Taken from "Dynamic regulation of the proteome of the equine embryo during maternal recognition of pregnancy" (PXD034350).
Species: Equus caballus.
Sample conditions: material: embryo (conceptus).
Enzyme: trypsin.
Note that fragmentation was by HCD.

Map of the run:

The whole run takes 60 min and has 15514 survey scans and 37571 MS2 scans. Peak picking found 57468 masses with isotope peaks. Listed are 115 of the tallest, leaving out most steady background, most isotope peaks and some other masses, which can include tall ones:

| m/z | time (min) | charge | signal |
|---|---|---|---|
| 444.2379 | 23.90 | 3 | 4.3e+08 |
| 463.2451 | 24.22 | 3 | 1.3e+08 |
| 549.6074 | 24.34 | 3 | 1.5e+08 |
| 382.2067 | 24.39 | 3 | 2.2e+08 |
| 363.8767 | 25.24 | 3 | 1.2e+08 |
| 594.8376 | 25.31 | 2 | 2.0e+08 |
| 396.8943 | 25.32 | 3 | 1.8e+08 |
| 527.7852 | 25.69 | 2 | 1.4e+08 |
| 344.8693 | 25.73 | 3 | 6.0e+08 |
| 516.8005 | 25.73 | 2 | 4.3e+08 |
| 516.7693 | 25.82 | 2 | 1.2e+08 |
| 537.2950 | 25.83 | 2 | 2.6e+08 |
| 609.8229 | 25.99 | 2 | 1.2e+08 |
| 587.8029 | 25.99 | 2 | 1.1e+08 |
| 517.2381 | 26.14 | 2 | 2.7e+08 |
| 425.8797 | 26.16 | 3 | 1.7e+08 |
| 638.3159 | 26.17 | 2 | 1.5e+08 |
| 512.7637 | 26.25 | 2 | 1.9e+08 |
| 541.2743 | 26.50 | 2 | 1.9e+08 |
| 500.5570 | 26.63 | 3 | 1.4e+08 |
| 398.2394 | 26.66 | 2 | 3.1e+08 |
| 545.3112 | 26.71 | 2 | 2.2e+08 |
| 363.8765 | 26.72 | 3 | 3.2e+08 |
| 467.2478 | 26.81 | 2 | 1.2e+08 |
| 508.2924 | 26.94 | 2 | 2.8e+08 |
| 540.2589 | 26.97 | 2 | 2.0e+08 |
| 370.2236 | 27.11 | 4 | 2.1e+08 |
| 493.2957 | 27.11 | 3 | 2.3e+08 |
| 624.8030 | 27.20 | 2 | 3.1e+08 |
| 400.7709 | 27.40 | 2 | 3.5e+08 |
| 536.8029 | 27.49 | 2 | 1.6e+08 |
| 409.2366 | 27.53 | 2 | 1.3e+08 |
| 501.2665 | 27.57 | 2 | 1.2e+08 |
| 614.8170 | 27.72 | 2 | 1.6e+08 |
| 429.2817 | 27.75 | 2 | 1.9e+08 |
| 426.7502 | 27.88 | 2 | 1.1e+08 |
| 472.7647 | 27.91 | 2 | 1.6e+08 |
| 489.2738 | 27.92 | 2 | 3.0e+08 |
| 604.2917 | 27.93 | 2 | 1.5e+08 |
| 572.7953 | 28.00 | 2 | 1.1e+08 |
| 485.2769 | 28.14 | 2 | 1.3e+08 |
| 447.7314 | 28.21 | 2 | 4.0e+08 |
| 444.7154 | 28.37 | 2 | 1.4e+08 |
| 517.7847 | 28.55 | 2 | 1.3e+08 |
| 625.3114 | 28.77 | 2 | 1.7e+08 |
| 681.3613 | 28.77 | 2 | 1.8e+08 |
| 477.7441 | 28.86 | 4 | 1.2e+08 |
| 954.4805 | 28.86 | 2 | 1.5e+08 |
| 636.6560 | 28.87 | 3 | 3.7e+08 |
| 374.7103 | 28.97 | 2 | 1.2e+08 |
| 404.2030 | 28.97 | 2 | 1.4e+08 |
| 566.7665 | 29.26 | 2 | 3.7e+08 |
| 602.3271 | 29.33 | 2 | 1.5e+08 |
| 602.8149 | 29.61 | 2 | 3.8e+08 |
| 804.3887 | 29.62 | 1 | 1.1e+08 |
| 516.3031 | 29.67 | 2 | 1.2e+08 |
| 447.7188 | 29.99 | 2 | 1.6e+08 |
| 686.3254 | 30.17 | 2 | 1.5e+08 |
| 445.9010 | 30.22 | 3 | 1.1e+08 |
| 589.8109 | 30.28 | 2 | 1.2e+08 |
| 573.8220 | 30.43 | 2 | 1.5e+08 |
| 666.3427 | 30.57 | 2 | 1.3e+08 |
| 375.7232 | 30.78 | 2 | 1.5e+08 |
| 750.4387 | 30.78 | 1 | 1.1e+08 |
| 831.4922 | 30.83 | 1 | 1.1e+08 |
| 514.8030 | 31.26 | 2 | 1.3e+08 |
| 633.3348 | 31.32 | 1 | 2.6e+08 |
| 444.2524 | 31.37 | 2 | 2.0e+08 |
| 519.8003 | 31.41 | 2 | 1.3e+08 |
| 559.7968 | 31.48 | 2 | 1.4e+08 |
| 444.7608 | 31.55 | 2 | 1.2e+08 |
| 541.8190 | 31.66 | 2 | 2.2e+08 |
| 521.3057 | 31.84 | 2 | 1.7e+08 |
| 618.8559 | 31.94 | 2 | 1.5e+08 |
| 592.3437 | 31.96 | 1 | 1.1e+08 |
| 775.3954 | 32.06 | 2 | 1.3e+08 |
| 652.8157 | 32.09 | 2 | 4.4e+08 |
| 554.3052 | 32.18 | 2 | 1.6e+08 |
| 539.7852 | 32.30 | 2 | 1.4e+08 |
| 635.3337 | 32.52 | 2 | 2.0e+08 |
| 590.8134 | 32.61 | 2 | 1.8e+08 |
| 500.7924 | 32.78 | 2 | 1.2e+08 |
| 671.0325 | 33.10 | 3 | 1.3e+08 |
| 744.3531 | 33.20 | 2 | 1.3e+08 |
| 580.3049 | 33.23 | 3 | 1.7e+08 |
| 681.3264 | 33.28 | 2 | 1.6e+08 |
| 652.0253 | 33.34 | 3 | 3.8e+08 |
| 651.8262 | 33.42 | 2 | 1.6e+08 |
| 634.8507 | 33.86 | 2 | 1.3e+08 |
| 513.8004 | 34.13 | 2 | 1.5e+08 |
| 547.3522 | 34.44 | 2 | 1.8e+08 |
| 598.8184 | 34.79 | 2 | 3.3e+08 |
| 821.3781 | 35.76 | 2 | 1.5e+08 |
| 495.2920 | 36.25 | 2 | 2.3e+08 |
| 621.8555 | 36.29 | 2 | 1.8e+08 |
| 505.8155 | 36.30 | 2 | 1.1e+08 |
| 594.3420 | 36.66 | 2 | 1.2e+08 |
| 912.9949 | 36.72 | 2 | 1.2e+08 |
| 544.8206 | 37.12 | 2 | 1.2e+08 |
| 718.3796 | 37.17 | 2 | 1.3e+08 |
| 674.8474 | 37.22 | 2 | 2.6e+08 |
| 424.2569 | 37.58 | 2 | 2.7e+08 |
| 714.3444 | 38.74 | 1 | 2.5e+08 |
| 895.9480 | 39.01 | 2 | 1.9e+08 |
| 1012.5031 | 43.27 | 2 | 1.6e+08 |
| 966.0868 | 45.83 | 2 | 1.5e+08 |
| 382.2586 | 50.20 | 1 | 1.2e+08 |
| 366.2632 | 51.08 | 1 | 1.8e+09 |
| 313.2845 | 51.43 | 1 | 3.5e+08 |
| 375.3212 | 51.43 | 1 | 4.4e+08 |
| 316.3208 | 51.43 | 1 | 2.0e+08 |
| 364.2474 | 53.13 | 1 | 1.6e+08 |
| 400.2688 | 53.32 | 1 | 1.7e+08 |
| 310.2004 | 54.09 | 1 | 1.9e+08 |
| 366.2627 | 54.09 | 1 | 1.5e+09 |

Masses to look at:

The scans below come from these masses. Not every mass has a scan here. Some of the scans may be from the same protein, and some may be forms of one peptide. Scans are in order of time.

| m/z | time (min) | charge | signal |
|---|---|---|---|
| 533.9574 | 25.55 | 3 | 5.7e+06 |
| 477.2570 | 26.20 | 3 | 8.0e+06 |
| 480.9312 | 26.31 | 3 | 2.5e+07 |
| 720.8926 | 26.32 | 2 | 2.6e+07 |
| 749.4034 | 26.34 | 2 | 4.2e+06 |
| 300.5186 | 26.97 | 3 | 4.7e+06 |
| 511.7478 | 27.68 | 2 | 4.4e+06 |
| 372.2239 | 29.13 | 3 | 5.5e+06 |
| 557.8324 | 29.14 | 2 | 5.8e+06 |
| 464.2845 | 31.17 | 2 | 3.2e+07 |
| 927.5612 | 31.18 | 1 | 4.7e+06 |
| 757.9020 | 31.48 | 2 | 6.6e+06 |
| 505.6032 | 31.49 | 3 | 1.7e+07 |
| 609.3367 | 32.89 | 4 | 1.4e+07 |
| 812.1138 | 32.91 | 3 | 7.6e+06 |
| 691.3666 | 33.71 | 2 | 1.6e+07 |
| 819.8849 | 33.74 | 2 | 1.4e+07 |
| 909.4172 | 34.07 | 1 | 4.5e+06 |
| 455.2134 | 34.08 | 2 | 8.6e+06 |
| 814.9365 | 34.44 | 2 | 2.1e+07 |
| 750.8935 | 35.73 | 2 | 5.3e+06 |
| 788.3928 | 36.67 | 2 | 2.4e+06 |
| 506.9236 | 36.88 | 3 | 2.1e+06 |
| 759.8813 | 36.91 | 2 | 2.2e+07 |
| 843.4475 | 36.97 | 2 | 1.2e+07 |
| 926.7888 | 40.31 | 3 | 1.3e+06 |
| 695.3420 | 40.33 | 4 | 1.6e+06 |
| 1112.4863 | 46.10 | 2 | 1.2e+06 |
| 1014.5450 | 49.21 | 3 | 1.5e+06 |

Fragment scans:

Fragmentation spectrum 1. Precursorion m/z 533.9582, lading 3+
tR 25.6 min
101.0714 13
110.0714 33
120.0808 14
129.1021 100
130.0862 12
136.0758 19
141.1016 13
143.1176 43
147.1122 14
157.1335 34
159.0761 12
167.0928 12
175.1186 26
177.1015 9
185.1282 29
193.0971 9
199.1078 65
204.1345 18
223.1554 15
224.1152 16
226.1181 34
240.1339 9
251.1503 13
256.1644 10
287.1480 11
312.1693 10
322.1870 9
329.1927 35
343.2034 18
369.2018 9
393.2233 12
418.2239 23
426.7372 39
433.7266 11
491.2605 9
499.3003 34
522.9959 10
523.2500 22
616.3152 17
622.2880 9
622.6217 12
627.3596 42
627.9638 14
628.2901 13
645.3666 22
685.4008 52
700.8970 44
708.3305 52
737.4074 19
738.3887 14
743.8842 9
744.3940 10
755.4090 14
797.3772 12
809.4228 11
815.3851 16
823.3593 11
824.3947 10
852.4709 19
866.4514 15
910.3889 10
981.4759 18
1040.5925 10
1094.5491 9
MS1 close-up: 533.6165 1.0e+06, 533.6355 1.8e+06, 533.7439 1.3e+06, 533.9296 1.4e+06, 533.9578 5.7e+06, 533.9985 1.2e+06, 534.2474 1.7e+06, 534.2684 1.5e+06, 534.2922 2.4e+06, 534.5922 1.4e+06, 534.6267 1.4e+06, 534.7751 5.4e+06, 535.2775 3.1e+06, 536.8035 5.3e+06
Ion assignments: 147.1122 -> y1 | 866.4514 -> y7 | 433.7266 -> y7(2+) | 981.4759 -> y8 | 1094.5491 -> y9 | 616.3152 -> y10(2+) | 743.8842 -> y13(2+) | 185.1282 -> b2 | 256.1644 -> b3 | 129.1021 -> y1-18 | 130.0862 -> y1-17 | 157.1335 -> a2 | 101.0714 -> immonium Q | 110.0714 -> immonium H
Top candidate: IAAIHIDPATH[Carbamidomethyl]QQK (confidence 65%)

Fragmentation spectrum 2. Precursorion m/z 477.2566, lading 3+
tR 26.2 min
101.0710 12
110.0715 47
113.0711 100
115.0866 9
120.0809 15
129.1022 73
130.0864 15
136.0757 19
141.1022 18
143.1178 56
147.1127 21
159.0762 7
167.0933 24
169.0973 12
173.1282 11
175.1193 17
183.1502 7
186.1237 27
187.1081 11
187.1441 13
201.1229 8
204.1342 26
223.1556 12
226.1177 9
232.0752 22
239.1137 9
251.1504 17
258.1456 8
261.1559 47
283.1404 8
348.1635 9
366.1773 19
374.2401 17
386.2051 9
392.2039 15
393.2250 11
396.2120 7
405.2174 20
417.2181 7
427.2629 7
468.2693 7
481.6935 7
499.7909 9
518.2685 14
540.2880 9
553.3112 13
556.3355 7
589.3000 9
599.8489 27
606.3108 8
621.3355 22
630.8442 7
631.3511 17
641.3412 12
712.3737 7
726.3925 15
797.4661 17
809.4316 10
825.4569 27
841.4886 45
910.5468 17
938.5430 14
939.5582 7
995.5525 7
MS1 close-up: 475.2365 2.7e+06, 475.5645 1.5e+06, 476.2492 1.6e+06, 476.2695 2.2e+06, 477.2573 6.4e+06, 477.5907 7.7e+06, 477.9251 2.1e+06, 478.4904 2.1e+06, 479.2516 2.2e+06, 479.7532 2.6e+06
Ion assignments: 147.1127 -> y1 | 540.2880 -> y4 | 641.3412 -> y5 | 712.3737 -> y6 | 809.4316 -> y7 | 405.2174 -> y7(2+) | 392.2039 -> y10(3+) | 393.2250 -> b4 | 621.3355 -> b6 | 129.1022 -> y1-18 | 130.0864 -> y1-17 | 258.1456 -> y2-17 | 386.2051 -> y3-17 | 396.2120 -> y7-18(2+) | 115.0866 -> a2 | 101.0710 -> immonium Q | 110.0715 -> immonium H
Top candidate: AAIHIDPATHQQK (confidence 99%)

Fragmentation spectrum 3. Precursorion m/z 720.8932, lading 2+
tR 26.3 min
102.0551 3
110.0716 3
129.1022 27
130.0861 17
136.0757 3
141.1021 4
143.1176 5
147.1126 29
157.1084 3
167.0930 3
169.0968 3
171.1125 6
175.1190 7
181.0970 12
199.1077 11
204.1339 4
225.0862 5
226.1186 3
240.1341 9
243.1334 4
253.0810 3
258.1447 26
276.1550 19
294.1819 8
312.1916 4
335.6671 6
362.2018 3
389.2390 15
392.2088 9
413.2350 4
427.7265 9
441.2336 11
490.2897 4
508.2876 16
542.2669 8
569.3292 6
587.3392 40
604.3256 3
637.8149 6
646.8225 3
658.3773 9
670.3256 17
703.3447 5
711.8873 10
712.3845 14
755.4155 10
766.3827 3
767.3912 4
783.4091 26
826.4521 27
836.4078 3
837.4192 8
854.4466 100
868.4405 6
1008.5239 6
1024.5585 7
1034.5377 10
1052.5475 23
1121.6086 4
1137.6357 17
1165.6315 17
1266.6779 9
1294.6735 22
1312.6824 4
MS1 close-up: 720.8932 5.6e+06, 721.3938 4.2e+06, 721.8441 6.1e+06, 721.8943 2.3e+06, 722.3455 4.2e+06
Ion assignments: 147.1126 -> y1 | 276.1550 -> y2 | 389.2390 -> y3 | 490.2897 -> y4 | 587.3392 -> y5 | 658.3773 -> y6 | 542.2669 -> b4 | 670.3256 -> b5 | 783.4091 -> b6 | 392.2088 -> b6(2+) | 854.4466 -> b7 | 427.7265 -> b7(2+) | 1052.5475 -> b9 | 1165.6315 -> b10 | 1294.6735 -> b11 | 129.1022 -> y1-18 | 130.0861 -> y1-17 | 258.1447 -> y2-18 | 569.3292 -> y5-18 | 1266.6779 -> y11-18 | 766.3827 -> b6-17 | 837.4192 -> b7-17 | 1034.5377 -> b9-18 | 755.4155 -> a6 | 826.4521 -> a7 | 1024.5585 -> a9 | 1137.6357 -> a10 | 711.8873 -> p-18(2+) | 712.3845 -> p-17(2+) | 141.1021 -> internal-AP-28 | 169.0968 -> internal-AP | 171.1125 -> internal-PT-28 | 181.0970 -> internal-PT-18 | 199.1077 -> internal-PT | 243.1334 -> internal-LE | 294.1819 -> internal-PTL-18 | 312.1916 -> internal-PTL | 441.2336 -> internal-PTLE | 102.0551 -> immonium E
Top candidate: RQQEQLAPTLEK (confidence 99%)

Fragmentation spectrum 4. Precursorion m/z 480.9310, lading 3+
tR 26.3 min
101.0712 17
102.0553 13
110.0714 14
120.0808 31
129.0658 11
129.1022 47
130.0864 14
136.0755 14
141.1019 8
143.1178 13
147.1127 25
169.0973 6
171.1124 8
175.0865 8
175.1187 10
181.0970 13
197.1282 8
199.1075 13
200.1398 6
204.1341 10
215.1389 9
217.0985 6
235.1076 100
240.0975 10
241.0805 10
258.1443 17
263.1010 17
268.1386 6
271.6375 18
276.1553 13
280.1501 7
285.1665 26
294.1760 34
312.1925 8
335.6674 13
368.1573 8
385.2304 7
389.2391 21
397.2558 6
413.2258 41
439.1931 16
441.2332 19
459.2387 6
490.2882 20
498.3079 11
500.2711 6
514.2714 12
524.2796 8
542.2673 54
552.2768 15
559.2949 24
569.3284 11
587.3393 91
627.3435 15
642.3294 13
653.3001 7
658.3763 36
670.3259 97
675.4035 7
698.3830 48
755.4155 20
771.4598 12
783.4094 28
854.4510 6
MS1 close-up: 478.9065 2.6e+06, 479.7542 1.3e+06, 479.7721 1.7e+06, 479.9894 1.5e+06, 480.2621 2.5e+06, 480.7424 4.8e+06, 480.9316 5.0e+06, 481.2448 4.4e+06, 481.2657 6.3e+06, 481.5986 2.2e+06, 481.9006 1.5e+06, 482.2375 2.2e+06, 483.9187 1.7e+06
Same neutral mass as scan 3, at another charge and at about the same time. Shared peaks include that scan's b6, b7, y1, y2, y3, y4, y5 and y6.
Ion assignments: 147.1127 -> y1 | 276.1553 -> y2 | 389.2391 -> y3 | 490.2882 -> y4 | 587.3393 -> y5 | 294.1760 -> y5(2+) | 658.3763 -> y6 | 771.4598 -> y7 | 285.1665 -> b2 | 413.2258 -> b3 | 542.2673 -> b4 | 271.6375 -> b4(2+) | 670.3259 -> b5 | 335.6674 -> b5(2+) | 783.4094 -> b6 | 854.4510 -> b7 | 129.1022 -> y1-18 | 130.0864 -> y1-17 | 258.1443 -> y2-18 | 569.3284 -> y5-18 | 268.1386 -> b2-17 | 653.3001 -> b5-17 | 385.2304 -> a3 | 514.2714 -> a4 | 642.3294 -> a5 | 755.4155 -> a6 | 141.1019 -> internal-AP-28 | 169.0973 -> internal-AP | 171.1124 -> internal-PT-28 | 181.0970 -> internal-PT-18 | 197.1282 -> internal-TL-18 | 199.1075 -> internal-PT | 215.1389 -> internal-TL | 312.1925 -> internal-PTL | 441.2332 -> internal-PTLE | 101.0712 -> immonium Q | 102.0553 -> immonium E
Top candidate: RQQEQLAPTLEK (confidence 99%)

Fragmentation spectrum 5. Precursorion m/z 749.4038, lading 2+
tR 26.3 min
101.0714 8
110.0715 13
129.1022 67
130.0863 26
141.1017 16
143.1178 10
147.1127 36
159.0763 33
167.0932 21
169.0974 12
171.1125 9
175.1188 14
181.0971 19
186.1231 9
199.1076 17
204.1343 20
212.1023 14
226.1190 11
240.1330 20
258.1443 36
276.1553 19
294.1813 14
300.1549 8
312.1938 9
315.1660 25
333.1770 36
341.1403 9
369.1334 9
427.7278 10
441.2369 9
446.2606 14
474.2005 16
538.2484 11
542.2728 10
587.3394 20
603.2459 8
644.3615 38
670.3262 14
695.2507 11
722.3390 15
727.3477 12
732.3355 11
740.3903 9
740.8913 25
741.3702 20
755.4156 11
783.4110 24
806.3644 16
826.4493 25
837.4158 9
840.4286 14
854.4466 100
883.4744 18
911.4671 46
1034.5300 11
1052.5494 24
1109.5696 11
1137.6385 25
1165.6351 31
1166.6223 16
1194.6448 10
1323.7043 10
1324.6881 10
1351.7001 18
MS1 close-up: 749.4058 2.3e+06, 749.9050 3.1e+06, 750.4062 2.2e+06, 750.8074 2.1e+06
Against scan 3, the neutral mass is about 57.02 Da heavier. The peaks in common include scan 3's b4, b5, b6, b7, b7(2+), b9, b10 and y1. Moved by the same mass: scan 3's b11 to 1351.7001, y2 to 333.1770, y3 to 446.2606, y5 to 644.3615.
Ion assignments: 147.1127 -> y1 | 333.1770 -> y2 | 446.2606 -> y3 | 644.3615 -> y5 | 542.2728 -> b4 | 670.3262 -> b5 | 783.4110 -> b6 | 854.4466 -> b7 | 427.7278 -> b7(2+) | 1052.5494 -> b9 | 1165.6351 -> b10 | 1351.7001 -> b11 | 129.1022 -> y1-18 | 130.0863 -> y1-17 | 315.1660 -> y2-18 | 837.4158 -> b7-17 | 1034.5300 -> b9-18 | 755.4156 -> a6 | 826.4493 -> a7 | 1137.6385 -> a10 | 1323.7043 -> a11 | 740.8913 -> p-17(2+) | 294.1813 -> internal-PTL-18 | 312.1938 -> internal-PTL | 101.0714 -> immonium Q
Top candidate: RQQEQLAPTLE[Carbamidomethyl]K (confidence 90%)

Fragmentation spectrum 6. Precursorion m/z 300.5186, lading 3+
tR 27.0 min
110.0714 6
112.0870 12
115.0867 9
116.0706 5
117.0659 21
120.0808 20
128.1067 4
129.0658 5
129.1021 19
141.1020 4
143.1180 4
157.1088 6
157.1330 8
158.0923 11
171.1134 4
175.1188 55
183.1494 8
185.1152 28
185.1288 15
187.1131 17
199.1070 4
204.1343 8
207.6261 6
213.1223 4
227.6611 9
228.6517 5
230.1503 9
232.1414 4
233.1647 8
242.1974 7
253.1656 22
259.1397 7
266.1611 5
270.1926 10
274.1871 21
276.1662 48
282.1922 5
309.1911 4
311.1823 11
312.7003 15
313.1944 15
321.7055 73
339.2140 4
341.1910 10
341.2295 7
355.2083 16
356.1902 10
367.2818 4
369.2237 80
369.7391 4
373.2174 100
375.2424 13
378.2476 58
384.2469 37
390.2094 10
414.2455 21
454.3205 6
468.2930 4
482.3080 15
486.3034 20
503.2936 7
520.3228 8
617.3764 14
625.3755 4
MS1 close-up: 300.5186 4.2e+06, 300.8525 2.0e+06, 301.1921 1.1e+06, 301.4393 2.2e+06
Ion assignments: 175.1188 -> y1 | 276.1662 -> y2 | 373.2174 -> y3 | 187.1131 -> y3(2+) | 486.3034 -> y4 | 321.7055 -> y5(2+) | 378.2476 -> y6(2+) | 414.2455 -> b3 | 207.6261 -> b3(2+) | 157.1088 -> y1-18 | 158.0923 -> y1-17 | 259.1397 -> y2-17 | 355.2083 -> y3-18 | 356.1902 -> y3-17 | 468.2930 -> y4-18 | 625.3755 -> y5-17 | 313.1944 -> y5-17(2+) | 117.0659 -> a1 | 230.1503 -> a2 | 171.1134 -> internal-PT-28 | 199.1070 -> internal-PT | 242.1974 -> internal-LR-28 | 270.1926 -> internal-LR | 112.0870 -> immonium R-17
Top candidate: [Carbamidomethyl]-SLRLPTR (confidence 90%)

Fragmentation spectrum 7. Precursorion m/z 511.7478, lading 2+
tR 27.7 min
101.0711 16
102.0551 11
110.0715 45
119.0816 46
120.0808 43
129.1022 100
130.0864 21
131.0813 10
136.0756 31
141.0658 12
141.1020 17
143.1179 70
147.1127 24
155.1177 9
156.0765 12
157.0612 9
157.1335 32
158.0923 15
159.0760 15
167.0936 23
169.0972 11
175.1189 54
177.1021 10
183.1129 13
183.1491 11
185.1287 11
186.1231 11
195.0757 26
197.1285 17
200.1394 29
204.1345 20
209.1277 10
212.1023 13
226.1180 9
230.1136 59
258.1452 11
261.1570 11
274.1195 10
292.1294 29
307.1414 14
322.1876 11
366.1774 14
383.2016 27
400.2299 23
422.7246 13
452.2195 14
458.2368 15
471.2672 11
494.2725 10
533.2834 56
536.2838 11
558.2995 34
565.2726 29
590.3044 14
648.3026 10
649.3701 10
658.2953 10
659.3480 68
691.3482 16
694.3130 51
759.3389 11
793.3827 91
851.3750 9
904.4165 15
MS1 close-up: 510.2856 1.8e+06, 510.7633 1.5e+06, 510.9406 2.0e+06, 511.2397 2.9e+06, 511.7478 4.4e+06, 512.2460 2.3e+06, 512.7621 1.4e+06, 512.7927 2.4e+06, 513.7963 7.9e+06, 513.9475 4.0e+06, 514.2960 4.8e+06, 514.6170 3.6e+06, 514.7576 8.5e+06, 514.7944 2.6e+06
Ion assignments: 175.1189 -> y1 | 322.1876 -> y2 | 565.2726 -> y4 | 694.3130 -> y5 | 793.3827 -> y6 | 230.1136 -> b2 | 158.0923 -> y1-17 | 904.4165 -> y7-17 | 452.2195 -> y7-18(2+) | 212.1023 -> b2-18 | 101.0711 -> immonium Q | 102.0551 -> immonium E | 120.0808 -> immonium F
Top candidate: TQVED[Carbamidomethyl]AFR (confidence 70%)

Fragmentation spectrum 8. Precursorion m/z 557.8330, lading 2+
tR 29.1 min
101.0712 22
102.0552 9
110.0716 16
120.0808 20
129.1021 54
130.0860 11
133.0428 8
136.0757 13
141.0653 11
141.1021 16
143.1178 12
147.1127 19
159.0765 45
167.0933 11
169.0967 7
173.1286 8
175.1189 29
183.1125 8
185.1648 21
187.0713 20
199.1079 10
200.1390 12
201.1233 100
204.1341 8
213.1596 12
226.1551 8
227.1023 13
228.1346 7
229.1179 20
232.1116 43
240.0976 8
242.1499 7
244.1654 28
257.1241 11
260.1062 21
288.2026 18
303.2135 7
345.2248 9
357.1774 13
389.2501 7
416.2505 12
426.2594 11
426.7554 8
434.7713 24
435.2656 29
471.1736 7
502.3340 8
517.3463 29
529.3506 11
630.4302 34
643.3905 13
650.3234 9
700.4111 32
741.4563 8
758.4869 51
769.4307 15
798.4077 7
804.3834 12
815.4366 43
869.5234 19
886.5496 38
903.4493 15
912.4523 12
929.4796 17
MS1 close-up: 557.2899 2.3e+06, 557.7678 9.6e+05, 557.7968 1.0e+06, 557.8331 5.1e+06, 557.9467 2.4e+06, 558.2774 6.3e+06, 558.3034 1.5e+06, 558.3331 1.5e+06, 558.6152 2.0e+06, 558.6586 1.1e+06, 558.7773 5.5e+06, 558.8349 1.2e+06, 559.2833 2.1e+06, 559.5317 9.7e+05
Ion assignments: 147.1127 -> y1 | 303.2135 -> y2 | 517.3463 -> y4 | 630.4302 -> y5 | 758.4869 -> y6 | 886.5496 -> y7 | 229.1179 -> b2 | 357.1774 -> b3 | 129.1021 -> y1-18 | 130.0860 -> y1-17 | 741.4563 -> y6-17 | 869.5234 -> y7-17 | 434.7713 -> y7-18(2+) | 435.2656 -> y7-17(2+) | 201.1233 -> a2 | 101.0712 -> immonium Q
Top candidate: DIQQLTLRK (confidence 99%)

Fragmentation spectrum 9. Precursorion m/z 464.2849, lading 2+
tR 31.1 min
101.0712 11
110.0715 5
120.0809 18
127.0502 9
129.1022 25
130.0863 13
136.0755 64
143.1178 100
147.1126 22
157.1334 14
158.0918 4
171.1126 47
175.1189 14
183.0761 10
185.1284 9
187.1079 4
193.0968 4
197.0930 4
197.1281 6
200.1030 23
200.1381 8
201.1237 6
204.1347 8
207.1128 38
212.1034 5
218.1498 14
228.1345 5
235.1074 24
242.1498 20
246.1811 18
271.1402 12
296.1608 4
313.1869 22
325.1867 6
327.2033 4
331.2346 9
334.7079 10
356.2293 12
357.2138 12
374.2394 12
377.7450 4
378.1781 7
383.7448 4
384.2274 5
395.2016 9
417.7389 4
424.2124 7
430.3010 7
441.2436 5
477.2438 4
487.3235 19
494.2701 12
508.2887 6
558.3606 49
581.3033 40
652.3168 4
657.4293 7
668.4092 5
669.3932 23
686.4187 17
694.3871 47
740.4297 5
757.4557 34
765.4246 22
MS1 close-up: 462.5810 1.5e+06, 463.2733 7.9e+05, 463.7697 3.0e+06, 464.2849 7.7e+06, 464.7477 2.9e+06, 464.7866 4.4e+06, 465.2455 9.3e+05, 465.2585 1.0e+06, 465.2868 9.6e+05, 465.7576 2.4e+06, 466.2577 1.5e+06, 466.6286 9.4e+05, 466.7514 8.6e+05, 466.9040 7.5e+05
Ion assignments: 147.1126 -> y1 | 246.1811 -> y2 | 374.2394 -> y3 | 487.3235 -> y4 | 558.3606 -> y5 | 686.4187 -> y6 | 757.4557 -> y7 | 171.1126 -> b2 | 242.1498 -> b3 | 441.2436 -> b5 | 129.1022 -> y1-18 | 130.0863 -> y1-17 | 356.2293 -> y3-18 | 357.2138 -> y3-17 | 669.3932 -> y6-17 | 740.4297 -> y7-17 | 143.1178 -> a2 | 157.1334 -> internal-LA-28 | 185.1284 -> internal-LA | 200.1030 -> internal-AQ | 200.1381 -> internal-QV-28 | 228.1345 -> internal-QV | 271.1402 -> internal-AQA | 313.1869 -> internal-LAQ | 101.0712 -> immonium Q
Top candidate: GLAQALQVK (confidence 99%)
Further peaks fit a co-eluting peptide: YALSVGYR (2+, m/z 464.75): 175.1189 -> y1 | 235.1074 -> b2 | 395.2016 -> y3 | 494.2701 -> y4 | 581.3033 -> y5 | 694.3871 -> y6 | 765.4246 -> y7

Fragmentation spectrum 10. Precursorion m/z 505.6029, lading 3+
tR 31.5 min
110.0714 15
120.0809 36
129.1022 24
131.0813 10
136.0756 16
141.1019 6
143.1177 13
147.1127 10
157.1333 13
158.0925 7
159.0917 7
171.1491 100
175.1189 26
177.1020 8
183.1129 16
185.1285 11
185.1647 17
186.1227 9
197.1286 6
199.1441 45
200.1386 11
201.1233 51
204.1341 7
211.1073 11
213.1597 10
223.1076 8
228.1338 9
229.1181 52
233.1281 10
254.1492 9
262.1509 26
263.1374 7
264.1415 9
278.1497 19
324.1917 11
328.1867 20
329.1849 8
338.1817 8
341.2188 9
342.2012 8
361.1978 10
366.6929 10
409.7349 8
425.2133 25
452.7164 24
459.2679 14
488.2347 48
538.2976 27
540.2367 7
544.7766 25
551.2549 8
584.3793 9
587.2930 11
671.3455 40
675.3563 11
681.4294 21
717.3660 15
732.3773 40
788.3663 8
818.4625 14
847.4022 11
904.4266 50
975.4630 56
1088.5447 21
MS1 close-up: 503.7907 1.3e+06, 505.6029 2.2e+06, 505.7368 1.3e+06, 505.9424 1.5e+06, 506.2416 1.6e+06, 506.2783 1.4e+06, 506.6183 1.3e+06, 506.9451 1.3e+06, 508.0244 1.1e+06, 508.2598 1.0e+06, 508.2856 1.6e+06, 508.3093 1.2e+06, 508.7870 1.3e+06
Ion assignments: 175.1189 -> y1 | 262.1509 -> y2 | 425.2133 -> y3 | 538.2976 -> y4 | 675.3563 -> y5 | 338.1817 -> y5(2+) | 732.3773 -> y6 | 366.6929 -> y6(2+) | 847.4022 -> y7 | 904.4266 -> y8 | 452.7164 -> y8(2+) | 975.4630 -> y9 | 488.2347 -> y9(2+) | 1088.5447 -> y10 | 544.7766 -> y10(2+) | 199.1441 -> b2 | 328.1867 -> b3 | 158.0925 -> y1-17 | 171.1491 -> a2 | 157.1333 -> internal-LA-28 | 185.1285 -> internal-LA | 185.1647 -> internal-VL-28 | 201.1233 -> internal-VE-28 | 211.1073 -> internal-VE-18 | 213.1597 -> internal-VL | 229.1181 -> internal-VE | 324.1917 -> internal-EVL-18 | 341.2188 -> internal-VLAG | 342.2012 -> internal-EVL | 110.0714 -> immonium H | 136.0756 -> immonium Y
Top candidate: VVEVLAGDGHLYSR (confidence 99%)

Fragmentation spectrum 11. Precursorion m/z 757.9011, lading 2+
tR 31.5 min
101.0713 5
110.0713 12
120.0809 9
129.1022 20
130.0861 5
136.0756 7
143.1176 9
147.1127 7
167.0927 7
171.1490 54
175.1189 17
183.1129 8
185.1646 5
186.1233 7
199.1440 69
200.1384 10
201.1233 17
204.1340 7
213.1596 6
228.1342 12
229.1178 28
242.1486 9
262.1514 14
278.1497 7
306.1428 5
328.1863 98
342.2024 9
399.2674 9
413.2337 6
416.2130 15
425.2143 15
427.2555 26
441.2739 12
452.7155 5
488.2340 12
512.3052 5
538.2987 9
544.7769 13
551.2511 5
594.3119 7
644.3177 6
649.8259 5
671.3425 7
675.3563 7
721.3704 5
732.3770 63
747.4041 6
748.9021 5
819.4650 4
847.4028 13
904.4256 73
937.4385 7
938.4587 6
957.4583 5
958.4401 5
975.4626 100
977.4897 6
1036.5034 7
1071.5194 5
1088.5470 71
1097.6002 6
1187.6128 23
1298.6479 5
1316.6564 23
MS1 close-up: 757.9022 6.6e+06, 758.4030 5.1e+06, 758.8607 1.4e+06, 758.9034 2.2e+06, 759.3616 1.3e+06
The same neutral mass as scan 10, in a different charge state and at about the same time. Shared peaks include scan 10's y6, y7, y8, y8(2+), y9, y9(2+), y10 and y10(2+).
Ion assignments: 175.1189 -> y1 | 262.1514 -> y2 | 425.2143 -> y3 | 538.2987 -> y4 | 675.3563 -> y5 | 732.3770 -> y6 | 847.4028 -> y7 | 904.4256 -> y8 | 452.7155 -> y8(2+) | 975.4626 -> y9 | 488.2340 -> y9(2+) | 1088.5470 -> y10 | 544.7769 -> y10(2+) | 1187.6128 -> y11 | 594.3119 -> y11(2+) | 1316.6564 -> y12 | 199.1440 -> b2 | 328.1863 -> b3 | 427.2555 -> b4 | 957.4583 -> y9-18 | 958.4401 -> y9-17 | 1071.5194 -> y10-17 | 1298.6479 -> y12-18 | 649.8259 -> y12-18(2+) | 171.1490 -> a2 | 748.9021 -> p-18(2+) | 185.1646 -> internal-VL-28 | 201.1233 -> internal-VE-28 | 213.1596 -> internal-VL | 229.1178 -> internal-VE | 242.1486 -> internal-LAG | 342.2024 -> internal-EVL | 110.0713 -> immonium H | 136.0756 -> immonium Y
Top candidate: VVEVLAGDGHLYSR (confidence 99%)

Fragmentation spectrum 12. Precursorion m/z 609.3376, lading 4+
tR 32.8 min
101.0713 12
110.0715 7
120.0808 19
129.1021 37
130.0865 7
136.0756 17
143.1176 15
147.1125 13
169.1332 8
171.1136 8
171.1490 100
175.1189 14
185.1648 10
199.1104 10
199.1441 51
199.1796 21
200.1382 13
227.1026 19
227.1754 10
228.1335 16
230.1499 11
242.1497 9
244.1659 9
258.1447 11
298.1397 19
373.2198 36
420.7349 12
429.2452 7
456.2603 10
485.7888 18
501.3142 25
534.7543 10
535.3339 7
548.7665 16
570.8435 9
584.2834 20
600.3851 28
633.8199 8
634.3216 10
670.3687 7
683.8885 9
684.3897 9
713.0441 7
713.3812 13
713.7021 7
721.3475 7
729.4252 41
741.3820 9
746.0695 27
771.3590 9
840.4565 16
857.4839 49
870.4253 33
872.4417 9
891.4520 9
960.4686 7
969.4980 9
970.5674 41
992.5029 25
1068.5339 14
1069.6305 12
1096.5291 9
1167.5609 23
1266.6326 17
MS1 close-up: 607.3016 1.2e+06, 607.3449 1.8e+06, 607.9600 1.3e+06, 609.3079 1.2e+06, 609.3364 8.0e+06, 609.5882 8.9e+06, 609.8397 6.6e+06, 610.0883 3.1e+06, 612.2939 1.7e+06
Ion assignments: 175.1189 -> y1 | 373.2198 -> y3 | 501.3142 -> y4 | 600.3851 -> y5 | 729.4252 -> y6 | 857.4839 -> y7 | 429.2452 -> y7(2+) | 970.5674 -> y8 | 485.7888 -> y8(2+) | 1069.6305 -> y9 | 570.8435 -> y10(2+) | 683.8885 -> y12(2+) | 456.2603 -> y12(3+) | 713.0441 -> y18(3+) | 746.0695 -> y19(3+) | 199.1441 -> b2 | 840.4565 -> y7-17 | 420.7349 -> y7-17(2+) | 171.1490 -> a2 | 143.1176 -> internal-AV-28 | 171.1136 -> internal-AV | 200.1382 -> internal-VQ-28 | 227.1026 -> internal-EP | 228.1335 -> internal-VQ | 242.1497 -> internal-LQ | 298.1397 -> internal-PEA | 101.0713 -> immonium Q | 684.3897 -> y12(2+)+i | 713.3812 -> y18(3+)+i
Top candidate: VVVQVREEEPEAVLQEVKPTR (confidence 99%)

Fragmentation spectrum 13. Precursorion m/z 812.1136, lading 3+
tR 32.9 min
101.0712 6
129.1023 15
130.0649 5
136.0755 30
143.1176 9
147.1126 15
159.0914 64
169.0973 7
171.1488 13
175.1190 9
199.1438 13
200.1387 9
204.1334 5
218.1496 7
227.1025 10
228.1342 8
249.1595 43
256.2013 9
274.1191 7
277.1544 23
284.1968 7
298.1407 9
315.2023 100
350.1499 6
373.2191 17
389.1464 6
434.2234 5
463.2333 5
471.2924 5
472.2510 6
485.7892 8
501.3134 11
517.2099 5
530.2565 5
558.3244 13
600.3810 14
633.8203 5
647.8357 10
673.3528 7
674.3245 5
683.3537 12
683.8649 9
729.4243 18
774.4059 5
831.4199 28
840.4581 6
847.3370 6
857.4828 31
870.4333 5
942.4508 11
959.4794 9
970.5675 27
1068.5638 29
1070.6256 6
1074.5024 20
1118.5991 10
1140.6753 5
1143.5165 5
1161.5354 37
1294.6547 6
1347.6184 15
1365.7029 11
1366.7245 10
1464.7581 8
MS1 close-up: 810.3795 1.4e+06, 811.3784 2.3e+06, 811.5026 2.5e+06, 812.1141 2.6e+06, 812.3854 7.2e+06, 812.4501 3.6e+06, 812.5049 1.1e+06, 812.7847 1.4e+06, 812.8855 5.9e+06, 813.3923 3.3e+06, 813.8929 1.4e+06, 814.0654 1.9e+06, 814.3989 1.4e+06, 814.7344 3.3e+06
Same neutral mass as scan 12, in a different charge state and at about the same time. The peaks in common include that scan's y1, y3, y4, y5, y6, y7, y8 and y8(2+).
Ion assignments: 175.1190 -> y1 | 373.2191 -> y3 | 501.3134 -> y4 | 600.3810 -> y5 | 729.4243 -> y6 | 857.4828 -> y7 | 970.5675 -> y8 | 485.7892 -> y8(2+) | 1140.6753 -> y10 | 1118.5991 -> y19(2+) | 199.1438 -> b2 | 1068.5638 -> b9 | 1294.6547 -> b11 | 647.8357 -> b11(2+) | 1365.7029 -> b12 | 683.3537 -> b12(2+) | 1464.7581 -> b13 | 840.4581 -> y7-17 | 171.1488 -> a2 | 284.1968 -> internal-AVL | 298.1407 -> internal-PEA | 101.0712 -> immonium Q
Top candidate: VVVQVREEEPEAVLQEVKPTR (confidence 99%)
Further peaks fit a co-eluting peptide: LYWSDQGTDSGVPAK (2+, m/z 812.38): 147.1126 -> y1 | 218.1496 -> y2 | 277.1544 -> b2 | 315.2023 -> y3 | 463.2333 -> b3 | 471.2924 -> y5 | 558.3244 -> y6 | 673.3528 -> y7 | 831.4199 -> y9 | 959.4794 -> y10 | 1074.5024 -> y11 | 1161.5354 -> y12 | 1347.6184 -> y13

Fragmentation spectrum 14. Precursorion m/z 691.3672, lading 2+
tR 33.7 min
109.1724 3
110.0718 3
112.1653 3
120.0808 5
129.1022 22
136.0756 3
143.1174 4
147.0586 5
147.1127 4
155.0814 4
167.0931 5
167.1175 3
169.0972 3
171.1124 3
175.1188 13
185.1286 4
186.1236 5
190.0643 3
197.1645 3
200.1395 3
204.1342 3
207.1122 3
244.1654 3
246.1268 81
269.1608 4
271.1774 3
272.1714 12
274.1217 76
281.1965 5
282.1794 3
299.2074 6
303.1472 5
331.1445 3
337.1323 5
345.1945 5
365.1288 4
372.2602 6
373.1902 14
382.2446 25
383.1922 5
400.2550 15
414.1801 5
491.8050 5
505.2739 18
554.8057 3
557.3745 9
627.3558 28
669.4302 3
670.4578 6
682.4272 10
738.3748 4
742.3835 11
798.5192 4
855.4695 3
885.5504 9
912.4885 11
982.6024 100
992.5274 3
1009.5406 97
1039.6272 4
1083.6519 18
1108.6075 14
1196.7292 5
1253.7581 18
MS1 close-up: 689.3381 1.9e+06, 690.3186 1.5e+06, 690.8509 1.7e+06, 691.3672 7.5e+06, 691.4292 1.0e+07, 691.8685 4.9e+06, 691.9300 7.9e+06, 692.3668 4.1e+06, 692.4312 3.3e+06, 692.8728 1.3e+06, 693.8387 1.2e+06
Ion assignments: 175.1188 -> y1 | 272.1714 -> y2 | 627.3558 -> y6 | 742.3835 -> y7 | 855.4695 -> y8 | 912.4885 -> y9 | 1009.5406 -> y10 | 505.2739 -> y10(2+) | 1108.6075 -> y11 | 554.8057 -> y11(2+) | 274.1217 -> b2 | 373.1902 -> b3 | 147.0586 -> a1 | 246.1268 -> a2 | 345.1945 -> a3 | 143.1174 -> internal-GL-28 | 155.0814 -> internal-PG | 171.1124 -> internal-GL | 383.1922 -> internal-PGLD
Top candidate: [Carbamyl]-MVVPGLDGAQVPR (confidence 75%)

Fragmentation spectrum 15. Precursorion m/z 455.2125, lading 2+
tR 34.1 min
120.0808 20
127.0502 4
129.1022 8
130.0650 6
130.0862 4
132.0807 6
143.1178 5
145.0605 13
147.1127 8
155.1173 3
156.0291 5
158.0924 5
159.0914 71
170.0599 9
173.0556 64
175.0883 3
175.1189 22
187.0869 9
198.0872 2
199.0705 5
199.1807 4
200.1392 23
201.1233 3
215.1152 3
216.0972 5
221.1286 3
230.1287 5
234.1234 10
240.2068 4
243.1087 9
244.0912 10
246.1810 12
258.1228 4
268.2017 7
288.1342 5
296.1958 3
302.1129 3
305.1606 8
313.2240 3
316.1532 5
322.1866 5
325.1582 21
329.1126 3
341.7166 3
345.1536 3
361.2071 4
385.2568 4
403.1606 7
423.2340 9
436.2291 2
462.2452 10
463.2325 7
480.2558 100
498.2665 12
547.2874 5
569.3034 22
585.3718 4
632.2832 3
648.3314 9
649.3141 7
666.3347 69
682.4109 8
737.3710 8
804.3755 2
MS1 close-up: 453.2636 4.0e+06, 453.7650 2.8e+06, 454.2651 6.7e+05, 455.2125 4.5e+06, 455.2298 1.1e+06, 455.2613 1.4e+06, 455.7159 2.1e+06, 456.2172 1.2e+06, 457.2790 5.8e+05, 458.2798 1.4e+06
Ion assignments: 175.1189 -> y1 | 322.1866 -> y2 | 423.2340 -> y3 | 480.2558 -> y4 | 666.3347 -> y5 | 737.3710 -> y6 | 173.0556 -> b2 | 244.0912 -> b3 | 158.0924 -> y1-17 | 305.1606 -> y2-17 | 462.2452 -> y4-18 | 463.2325 -> y4-17 | 649.3141 -> y5-17 | 325.1582 -> y5-17(2+) | 145.0605 -> a2 | 216.0972 -> a3 | 230.1287 -> internal-AW-28 | 258.1228 -> internal-AW | 345.1536 -> internal-WGT | 120.0808 -> immonium F | 159.0914 -> immonium W
Top candidate: DGAWGTFR (confidence 99%)

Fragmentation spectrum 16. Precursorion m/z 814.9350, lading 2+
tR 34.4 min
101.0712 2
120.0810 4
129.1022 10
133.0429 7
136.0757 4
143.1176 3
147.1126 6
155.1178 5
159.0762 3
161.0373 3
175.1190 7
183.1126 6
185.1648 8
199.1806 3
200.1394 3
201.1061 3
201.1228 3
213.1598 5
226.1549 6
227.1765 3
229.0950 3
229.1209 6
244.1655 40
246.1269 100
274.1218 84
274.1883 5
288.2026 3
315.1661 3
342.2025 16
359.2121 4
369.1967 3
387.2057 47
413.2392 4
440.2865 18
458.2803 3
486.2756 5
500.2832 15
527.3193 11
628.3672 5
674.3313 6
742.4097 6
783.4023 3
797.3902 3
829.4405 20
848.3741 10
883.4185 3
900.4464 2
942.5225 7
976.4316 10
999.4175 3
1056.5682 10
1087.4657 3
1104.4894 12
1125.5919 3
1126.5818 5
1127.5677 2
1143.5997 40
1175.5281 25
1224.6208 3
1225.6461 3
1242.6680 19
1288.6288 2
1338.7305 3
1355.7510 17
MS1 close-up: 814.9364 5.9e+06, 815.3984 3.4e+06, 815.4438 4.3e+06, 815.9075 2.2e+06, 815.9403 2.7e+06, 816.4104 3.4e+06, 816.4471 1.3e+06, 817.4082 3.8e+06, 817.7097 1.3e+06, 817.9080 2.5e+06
Ion assignments: 147.1126 -> y1 | 244.1655 -> y2 | 440.2865 -> y4 | 527.3193 -> y5 | 628.3672 -> y6 | 742.4097 -> y7 | 829.4405 -> y8 | 942.5225 -> y9 | 1056.5682 -> y10 | 1143.5997 -> y11 | 1242.6680 -> y12 | 1355.7510 -> y13 | 274.1218 -> b2 | 387.2057 -> b3 | 486.2756 -> b4 | 129.1022 -> y1-18 | 226.1549 -> y2-18 | 1125.5919 -> y11-18 | 1126.5818 -> y11-17 | 1225.6461 -> y12-17 | 1338.7305 -> y13-17 | 369.1967 -> b3-18 | 783.4023 -> b7-17 | 133.0429 -> a1 | 246.1269 -> a2 | 359.2121 -> a3 | 458.2803 -> a4 | 183.1126 -> internal-LS-18 | 185.1648 -> internal-LV-28 | 199.1806 -> internal-IL-28 | 201.1228 -> internal-LS | 213.1598 -> internal-LV | 227.1765 -> internal-IL | 315.1661 -> internal-SNL
Top candidate: C[Carbamidomethyl]ILVSNLSNTSPVPK (confidence 99%)

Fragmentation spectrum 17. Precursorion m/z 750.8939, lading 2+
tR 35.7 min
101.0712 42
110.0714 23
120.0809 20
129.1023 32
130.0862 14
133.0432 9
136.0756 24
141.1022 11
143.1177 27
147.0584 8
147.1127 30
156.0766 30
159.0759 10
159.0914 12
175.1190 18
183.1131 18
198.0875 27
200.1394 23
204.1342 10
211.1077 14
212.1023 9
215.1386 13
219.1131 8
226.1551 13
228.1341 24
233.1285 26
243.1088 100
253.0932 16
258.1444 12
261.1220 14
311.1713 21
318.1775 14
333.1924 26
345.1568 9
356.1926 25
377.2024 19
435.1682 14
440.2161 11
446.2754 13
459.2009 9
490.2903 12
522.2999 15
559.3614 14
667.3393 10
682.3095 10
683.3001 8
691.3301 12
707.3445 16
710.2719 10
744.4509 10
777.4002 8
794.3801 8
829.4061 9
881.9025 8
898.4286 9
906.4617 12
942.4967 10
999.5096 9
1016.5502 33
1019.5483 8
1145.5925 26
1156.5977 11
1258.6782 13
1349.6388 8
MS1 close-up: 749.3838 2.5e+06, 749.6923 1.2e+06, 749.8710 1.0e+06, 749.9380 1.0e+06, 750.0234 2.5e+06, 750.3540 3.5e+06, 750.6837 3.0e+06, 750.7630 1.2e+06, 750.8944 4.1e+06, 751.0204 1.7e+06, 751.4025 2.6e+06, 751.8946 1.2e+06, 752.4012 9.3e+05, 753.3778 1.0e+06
Ion assignments: 147.1127 -> y1 | 333.1924 -> y2 | 446.2754 -> y3 | 559.3614 -> y4 | 1016.5502 -> y9 | 1145.5925 -> y10 | 1258.6782 -> y11 | 243.1088 -> b2 | 356.1926 -> b3 | 129.1023 -> y1-18 | 130.0862 -> y1-17 | 942.4967 -> y8-17 | 101.0712 -> a1 | 159.0914 -> immonium W
Top candidate: [Carbamidomethyl]-ANLEGNTGQLLWK (confidence 70%)

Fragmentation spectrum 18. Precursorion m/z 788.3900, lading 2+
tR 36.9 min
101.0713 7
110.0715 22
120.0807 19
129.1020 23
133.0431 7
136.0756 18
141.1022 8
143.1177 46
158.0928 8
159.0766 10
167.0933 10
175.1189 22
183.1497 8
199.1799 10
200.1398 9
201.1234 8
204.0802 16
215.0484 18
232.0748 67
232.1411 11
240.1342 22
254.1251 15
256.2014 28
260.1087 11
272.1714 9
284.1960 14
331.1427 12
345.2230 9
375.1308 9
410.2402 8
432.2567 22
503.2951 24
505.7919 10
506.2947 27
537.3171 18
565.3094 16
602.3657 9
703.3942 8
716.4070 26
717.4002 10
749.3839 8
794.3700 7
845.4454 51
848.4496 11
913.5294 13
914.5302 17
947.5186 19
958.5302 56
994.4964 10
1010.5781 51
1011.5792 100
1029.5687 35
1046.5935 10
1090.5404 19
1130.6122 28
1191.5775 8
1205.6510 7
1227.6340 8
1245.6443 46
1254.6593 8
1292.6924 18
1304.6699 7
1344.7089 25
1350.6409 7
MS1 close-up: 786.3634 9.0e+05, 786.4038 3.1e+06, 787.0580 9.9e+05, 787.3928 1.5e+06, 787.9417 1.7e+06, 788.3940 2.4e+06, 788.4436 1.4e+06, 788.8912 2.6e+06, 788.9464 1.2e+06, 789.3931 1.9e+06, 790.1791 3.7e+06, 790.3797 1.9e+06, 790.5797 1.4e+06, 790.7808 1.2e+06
Ion assignments: -
Top candidate: unknown

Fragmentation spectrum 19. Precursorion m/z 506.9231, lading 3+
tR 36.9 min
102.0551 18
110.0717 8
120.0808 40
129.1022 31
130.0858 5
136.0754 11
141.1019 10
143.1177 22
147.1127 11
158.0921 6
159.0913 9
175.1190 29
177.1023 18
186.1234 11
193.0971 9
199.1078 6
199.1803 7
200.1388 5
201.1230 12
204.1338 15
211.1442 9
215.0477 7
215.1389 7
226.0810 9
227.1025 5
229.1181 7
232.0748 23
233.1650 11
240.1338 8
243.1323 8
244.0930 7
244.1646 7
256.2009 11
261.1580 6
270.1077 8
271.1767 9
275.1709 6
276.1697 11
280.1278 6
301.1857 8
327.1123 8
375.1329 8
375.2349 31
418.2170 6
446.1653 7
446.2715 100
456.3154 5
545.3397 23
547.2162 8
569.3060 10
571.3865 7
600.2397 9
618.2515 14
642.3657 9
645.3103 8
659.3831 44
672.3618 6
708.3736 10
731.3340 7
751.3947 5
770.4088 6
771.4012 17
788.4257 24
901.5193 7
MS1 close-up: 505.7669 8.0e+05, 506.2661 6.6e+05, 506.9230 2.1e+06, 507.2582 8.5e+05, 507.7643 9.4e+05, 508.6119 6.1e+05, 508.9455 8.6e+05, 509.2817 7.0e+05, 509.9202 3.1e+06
Ion assignments: 175.1190 -> y1 | 375.2349 -> y3 | 446.2715 -> y4 | 545.3397 -> y5 | 659.3831 -> y6 | 788.4257 -> y7 | 232.0748 -> b2 | 446.1653 -> b4 | 547.2162 -> b5 | 618.2515 -> b6 | 731.3340 -> b7 | 158.0921 -> y1-17 | 271.1767 -> y2-17 | 770.4088 -> y7-18 | 771.4012 -> y7-17 | 600.2397 -> b6-18 | 201.1230 -> internal-SL | 215.1389 -> internal-LE-28 | 226.0810 -> internal-EN-18 | 243.1323 -> internal-LE | 244.0930 -> internal-EN | 375.1329 -> internal-C[Carbamidomethyl]VD | 102.0551 -> immonium E
Top candidate: AC[Carbamidomethyl]VDTALENVASLR (confidence 99%)

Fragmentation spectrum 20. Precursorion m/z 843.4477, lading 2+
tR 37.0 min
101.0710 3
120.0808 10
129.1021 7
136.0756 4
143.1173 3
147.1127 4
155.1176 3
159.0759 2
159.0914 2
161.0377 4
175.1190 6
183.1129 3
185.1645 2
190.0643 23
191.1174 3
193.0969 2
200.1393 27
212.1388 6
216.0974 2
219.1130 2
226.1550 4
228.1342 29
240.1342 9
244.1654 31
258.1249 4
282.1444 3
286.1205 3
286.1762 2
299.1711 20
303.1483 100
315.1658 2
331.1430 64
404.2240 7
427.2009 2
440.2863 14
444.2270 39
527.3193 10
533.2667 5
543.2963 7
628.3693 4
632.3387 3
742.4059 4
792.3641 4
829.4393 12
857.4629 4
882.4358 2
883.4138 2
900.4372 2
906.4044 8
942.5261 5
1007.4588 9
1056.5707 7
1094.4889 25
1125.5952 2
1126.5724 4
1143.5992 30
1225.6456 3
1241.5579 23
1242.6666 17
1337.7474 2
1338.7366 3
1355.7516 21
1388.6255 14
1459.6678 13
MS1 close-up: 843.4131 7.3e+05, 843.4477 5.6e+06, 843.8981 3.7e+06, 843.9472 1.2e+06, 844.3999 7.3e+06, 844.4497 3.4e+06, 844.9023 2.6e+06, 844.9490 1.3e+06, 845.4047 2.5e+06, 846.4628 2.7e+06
Relative to scan 16, the neutral mass is about 57.03 Da heavier. The peaks in common include that scan's y6, y7, y8, y9, y10, y11, y12 and y13. Shifted by that mass: that scan's b2 to 331.1430, b3 to 444.2270, b4 to 543.2963.
Ion assignments: 147.1127 -> y1 | 244.1654 -> y2 | 440.2863 -> y4 | 527.3193 -> y5 | 628.3693 -> y6 | 742.4059 -> y7 | 829.4393 -> y8 | 942.5261 -> y9 | 1056.5707 -> y10 | 1143.5992 -> y11 | 1242.6666 -> y12 | 1355.7516 -> y13 | 331.1430 -> b2 | 444.2270 -> b3 | 543.2963 -> b4 | 129.1021 -> y1-18 | 226.1550 -> y2-18 | 1125.5952 -> y11-18 | 1126.5724 -> y11-17 | 1225.6456 -> y12-17 | 1337.7474 -> y13-18 | 1338.7366 -> y13-17 | 190.0643 -> a1 | 303.1483 -> a2 | 200.1393 -> internal-NL-28 | 216.0974 -> internal-NT | 228.1342 -> internal-NL | 315.1658 -> internal-SNL
Top candidate: [Carbamidomethyl]-C[Carbamidomethyl]ILVSNLSNTSPVPK (confidence 60%)

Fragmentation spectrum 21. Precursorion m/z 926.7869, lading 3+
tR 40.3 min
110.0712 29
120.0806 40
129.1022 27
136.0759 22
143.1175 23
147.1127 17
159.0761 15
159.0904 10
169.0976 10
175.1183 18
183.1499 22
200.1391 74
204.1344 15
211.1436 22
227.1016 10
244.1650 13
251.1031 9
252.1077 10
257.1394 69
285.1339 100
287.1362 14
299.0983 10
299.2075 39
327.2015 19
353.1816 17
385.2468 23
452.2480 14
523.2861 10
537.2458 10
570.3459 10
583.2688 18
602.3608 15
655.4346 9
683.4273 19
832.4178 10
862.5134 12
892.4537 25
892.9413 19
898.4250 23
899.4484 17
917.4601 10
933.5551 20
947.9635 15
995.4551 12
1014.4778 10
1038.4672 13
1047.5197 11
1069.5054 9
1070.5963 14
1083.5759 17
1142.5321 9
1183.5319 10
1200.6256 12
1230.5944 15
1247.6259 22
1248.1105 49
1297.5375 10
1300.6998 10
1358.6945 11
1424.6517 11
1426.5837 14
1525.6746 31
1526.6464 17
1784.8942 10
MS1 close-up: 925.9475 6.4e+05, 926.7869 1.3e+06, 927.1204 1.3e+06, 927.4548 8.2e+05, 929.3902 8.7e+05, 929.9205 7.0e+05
Ion assignments: 175.1183 -> y1 | 602.3608 -> y5 | 862.5134 -> y7 | 933.5551 -> y8 | 1300.6998 -> y11 | 892.4537 -> y15(2+) | 1142.5321 -> y19(2+) | 285.1339 -> b2 | 995.4551 -> b8 | 947.9635 -> y16-17(2+) | 1069.5054 -> y18-17(2+) | 257.1394 -> a2 | 327.2015 -> internal-INV | 583.2688 -> internal-PLEQD | 110.0712 -> immonium H | 120.0806 -> immonium F
Top candidate: HFPLEQDQPEEQTEHAFINVLTR (confidence 90%)

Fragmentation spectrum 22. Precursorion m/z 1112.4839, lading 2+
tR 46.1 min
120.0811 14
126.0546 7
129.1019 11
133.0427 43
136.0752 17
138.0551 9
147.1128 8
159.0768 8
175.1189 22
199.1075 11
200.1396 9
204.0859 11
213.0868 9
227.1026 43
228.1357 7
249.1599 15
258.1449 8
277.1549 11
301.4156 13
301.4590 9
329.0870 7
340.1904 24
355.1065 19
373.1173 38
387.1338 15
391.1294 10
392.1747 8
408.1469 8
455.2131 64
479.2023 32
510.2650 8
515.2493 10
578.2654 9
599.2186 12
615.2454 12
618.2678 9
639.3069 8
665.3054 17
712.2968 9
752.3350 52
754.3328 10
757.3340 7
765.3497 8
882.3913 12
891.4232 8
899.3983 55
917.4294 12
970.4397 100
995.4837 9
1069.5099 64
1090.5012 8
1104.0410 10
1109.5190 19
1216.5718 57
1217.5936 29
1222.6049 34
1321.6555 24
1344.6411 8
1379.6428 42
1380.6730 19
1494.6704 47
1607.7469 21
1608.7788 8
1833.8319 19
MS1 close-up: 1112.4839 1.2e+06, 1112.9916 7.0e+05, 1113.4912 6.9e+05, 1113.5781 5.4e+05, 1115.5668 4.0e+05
Ion assignments: 175.1189 -> y1 | 392.1747 -> y3 | 479.2023 -> y4 | 578.2654 -> y5 | 665.3054 -> y6 | 752.3350 -> y7 | 899.3983 -> y8 | 970.4397 -> y9 | 1069.5099 -> y10 | 1216.5718 -> y11 | 1379.6428 -> y12 | 1494.6704 -> y13 | 1607.7469 -> y14 | 1833.8319 -> y16 | 917.4294 -> y16(2+) | 391.1294 -> b3 | 882.3913 -> y8-17 | 213.0868 -> b2-18 | 373.1173 -> b3-18 | 599.2186 -> b5-18 | 712.2968 -> b6-18 | 199.1075 -> internal-PE-28 | 227.1026 -> internal-PE | 387.1338 -> internal-C[Carbamidomethyl]PE | 455.2131 -> internal-PELD | 765.3497 -> internal-PELDYF | 120.0811 -> immonium F | 133.0427 -> immonium C(cam) | 136.0752 -> immonium Y
Top candidate: ETC[Carbamidomethyl]PELDYFVAFSSVSC[Carbamidomethyl]GR (confidence 99%)
Further peaks fit a co-eluting peptide: IYLTADNLVLNLQDESFTR (2+, m/z 1113.08): 277.1549 -> b2 | 510.2650 -> y4 | 639.3069 -> y5 | 754.3328 -> y6 | 995.4837 -> y8 | 1109.5190 -> y9 | 1222.6049 -> y10

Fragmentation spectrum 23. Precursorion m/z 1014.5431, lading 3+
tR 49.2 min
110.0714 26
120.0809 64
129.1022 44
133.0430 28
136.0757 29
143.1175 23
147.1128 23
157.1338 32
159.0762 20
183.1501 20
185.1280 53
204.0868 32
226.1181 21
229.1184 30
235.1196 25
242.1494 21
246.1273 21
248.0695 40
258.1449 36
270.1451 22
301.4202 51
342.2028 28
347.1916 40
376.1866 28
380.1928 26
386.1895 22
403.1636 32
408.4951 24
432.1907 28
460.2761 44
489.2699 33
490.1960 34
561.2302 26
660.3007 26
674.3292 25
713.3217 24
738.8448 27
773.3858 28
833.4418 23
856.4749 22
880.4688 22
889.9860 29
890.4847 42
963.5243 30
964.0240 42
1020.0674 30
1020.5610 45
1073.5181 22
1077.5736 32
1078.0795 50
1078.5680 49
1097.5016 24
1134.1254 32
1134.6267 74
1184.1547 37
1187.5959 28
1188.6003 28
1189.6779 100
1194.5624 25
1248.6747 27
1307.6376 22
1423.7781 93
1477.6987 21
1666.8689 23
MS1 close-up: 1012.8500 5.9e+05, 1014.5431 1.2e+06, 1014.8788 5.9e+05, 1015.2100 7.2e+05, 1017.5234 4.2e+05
Ion assignments: 147.1128 -> y1 | 347.1916 -> y3 | 460.2761 -> y4 | 880.4688 -> y8 | 1189.6779 -> y11 | 1423.7781 -> y13 | 1666.8689 -> y15 | 890.4847 -> y16(2+) | 964.0240 -> y17(2+) | 1020.5610 -> y18(2+) | 1078.0795 -> y19(2+) | 1134.6267 -> y20(2+) | 1184.1547 -> y21(2+) | 1248.6747 -> y22(2+) | 185.1280 -> b2 | 432.1907 -> b4 | 674.3292 -> b6 | 773.3858 -> b7 | 129.1022 -> y1-18 | 258.1449 -> y2-18 | 157.1338 -> a2 | 159.0762 -> internal-AS | 226.1181 -> internal-QP | 229.1184 -> internal-EV | 235.1196 -> internal-PH | 248.0695 -> internal-SC[Carbamidomethyl] | 342.2028 -> internal-LEV | 376.1866 -> internal-DLF | 403.1636 -> internal-C[Carbamidomethyl]LE | 489.2699 -> internal-LDLF | 490.1960 -> internal-SC[Carbamidomethyl]LE | 110.0714 -> immonium H | 120.0809 -> immonium F | 133.0430 -> immonium C(cam)
Top candidate: IASC[Carbamidomethyl]LEVLDLFLN[Deamidated]QPHPVLSSFVLAEK via the M+1 peak (confidence 70%); alternatively IASC[Carbamidomethyl]LEVLDLFLNQ[Deamidated]PHPVLSSFVLAEK via the M+1 peak (confidence 15%)

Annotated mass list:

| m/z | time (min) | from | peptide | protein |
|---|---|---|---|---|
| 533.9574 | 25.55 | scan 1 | IAAIHIDPATH[Carbamidomethyl]QQK (uncertain) | FASN, if the peptide is right |
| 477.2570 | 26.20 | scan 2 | AAIHIDPATHQQK | FASN |
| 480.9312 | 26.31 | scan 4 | RQQEQLAPTLEK | FASN |
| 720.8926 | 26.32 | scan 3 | RQQEQLAPTLEK | FASN |
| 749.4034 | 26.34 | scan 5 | RQQEQLAPTLE[Carbamidomethyl]K | FASN |
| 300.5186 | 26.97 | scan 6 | [Carbamidomethyl]-SLRLPTR | FASN |
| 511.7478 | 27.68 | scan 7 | TQVED[Carbamidomethyl]AFR (uncertain) | FASN, if the peptide is right |
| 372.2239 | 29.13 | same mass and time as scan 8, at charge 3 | DIQQLTLRK | FASN |
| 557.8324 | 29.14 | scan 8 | DIQQLTLRK | FASN |
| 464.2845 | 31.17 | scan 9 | GLAQALQVK | FASN |
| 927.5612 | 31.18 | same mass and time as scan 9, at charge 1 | GLAQALQVK | FASN |
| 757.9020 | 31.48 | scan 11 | VVEVLAGDGHLYSR | FASN |
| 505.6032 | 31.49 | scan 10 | VVEVLAGDGHLYSR | FASN |
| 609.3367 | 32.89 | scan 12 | VVVQVREEEPEAVLQEVKPTR | FASN |
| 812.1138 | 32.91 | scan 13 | VVVQVREEEPEAVLQEVKPTR | FASN |
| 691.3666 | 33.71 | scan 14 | [Carbamyl]-MVVPGLDGAQVPR (uncertain) | FASN, if the peptide is right |
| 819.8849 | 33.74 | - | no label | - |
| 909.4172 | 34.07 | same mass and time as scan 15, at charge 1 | DGAWGTFR | FASN |
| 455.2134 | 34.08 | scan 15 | DGAWGTFR | FASN |
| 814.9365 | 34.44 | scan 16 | C[Carbamidomethyl]ILVSNLSNTSPVPK | FASN |
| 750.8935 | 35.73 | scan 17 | [Carbamidomethyl]-ANLEGNTGQLLWK (uncertain) | FASN, if the peptide is right |
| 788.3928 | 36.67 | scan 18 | no label | - |
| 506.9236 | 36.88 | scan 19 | AC[Carbamidomethyl]VDTALENVASLR | FASN |
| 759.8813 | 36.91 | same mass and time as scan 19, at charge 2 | AC[Carbamidomethyl]VDTALENVASLR | FASN |
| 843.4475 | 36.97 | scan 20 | [Carbamidomethyl]-C[Carbamidomethyl]ILVSNLSNTSPVPK (uncertain) | FASN, if the peptide is right |
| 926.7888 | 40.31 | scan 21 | HFPLEQDQPEEQTEHAFINVLTR | FASN |
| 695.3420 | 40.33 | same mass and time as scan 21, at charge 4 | HFPLEQDQPEEQTEHAFINVLTR | FASN |
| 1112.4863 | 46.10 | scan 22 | ETC[Carbamidomethyl]PELDYFVAFSSVSC[Carbamidomethyl]GR | FASN |
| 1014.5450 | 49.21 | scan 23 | IASC[Carbamidomethyl]LEVLDLFLN[Deamidated]QPHPVLSSFVLAEK via the M+1 peak (uncertain) | FASN |

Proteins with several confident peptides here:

- Scans 2, 3, 4, 5, 6, 8, 9, 10, 11, 12, 13, 15, 16, 19, 21, 22 and 23: 13 peptides of Fatty acid synthase (FASN, F7DDN1). These scans cover residues 1127-1133, 1135-1147, 1187-1198, 1225-1233, 1308-1321, 1324-1337, 1553-1567, 1590-1620, 1934-1954, 2090-2108, 2170-2196 and 2261-2269 of its 2594 residues. Scans 1, 7, 14, 17 and 20 may belong here too.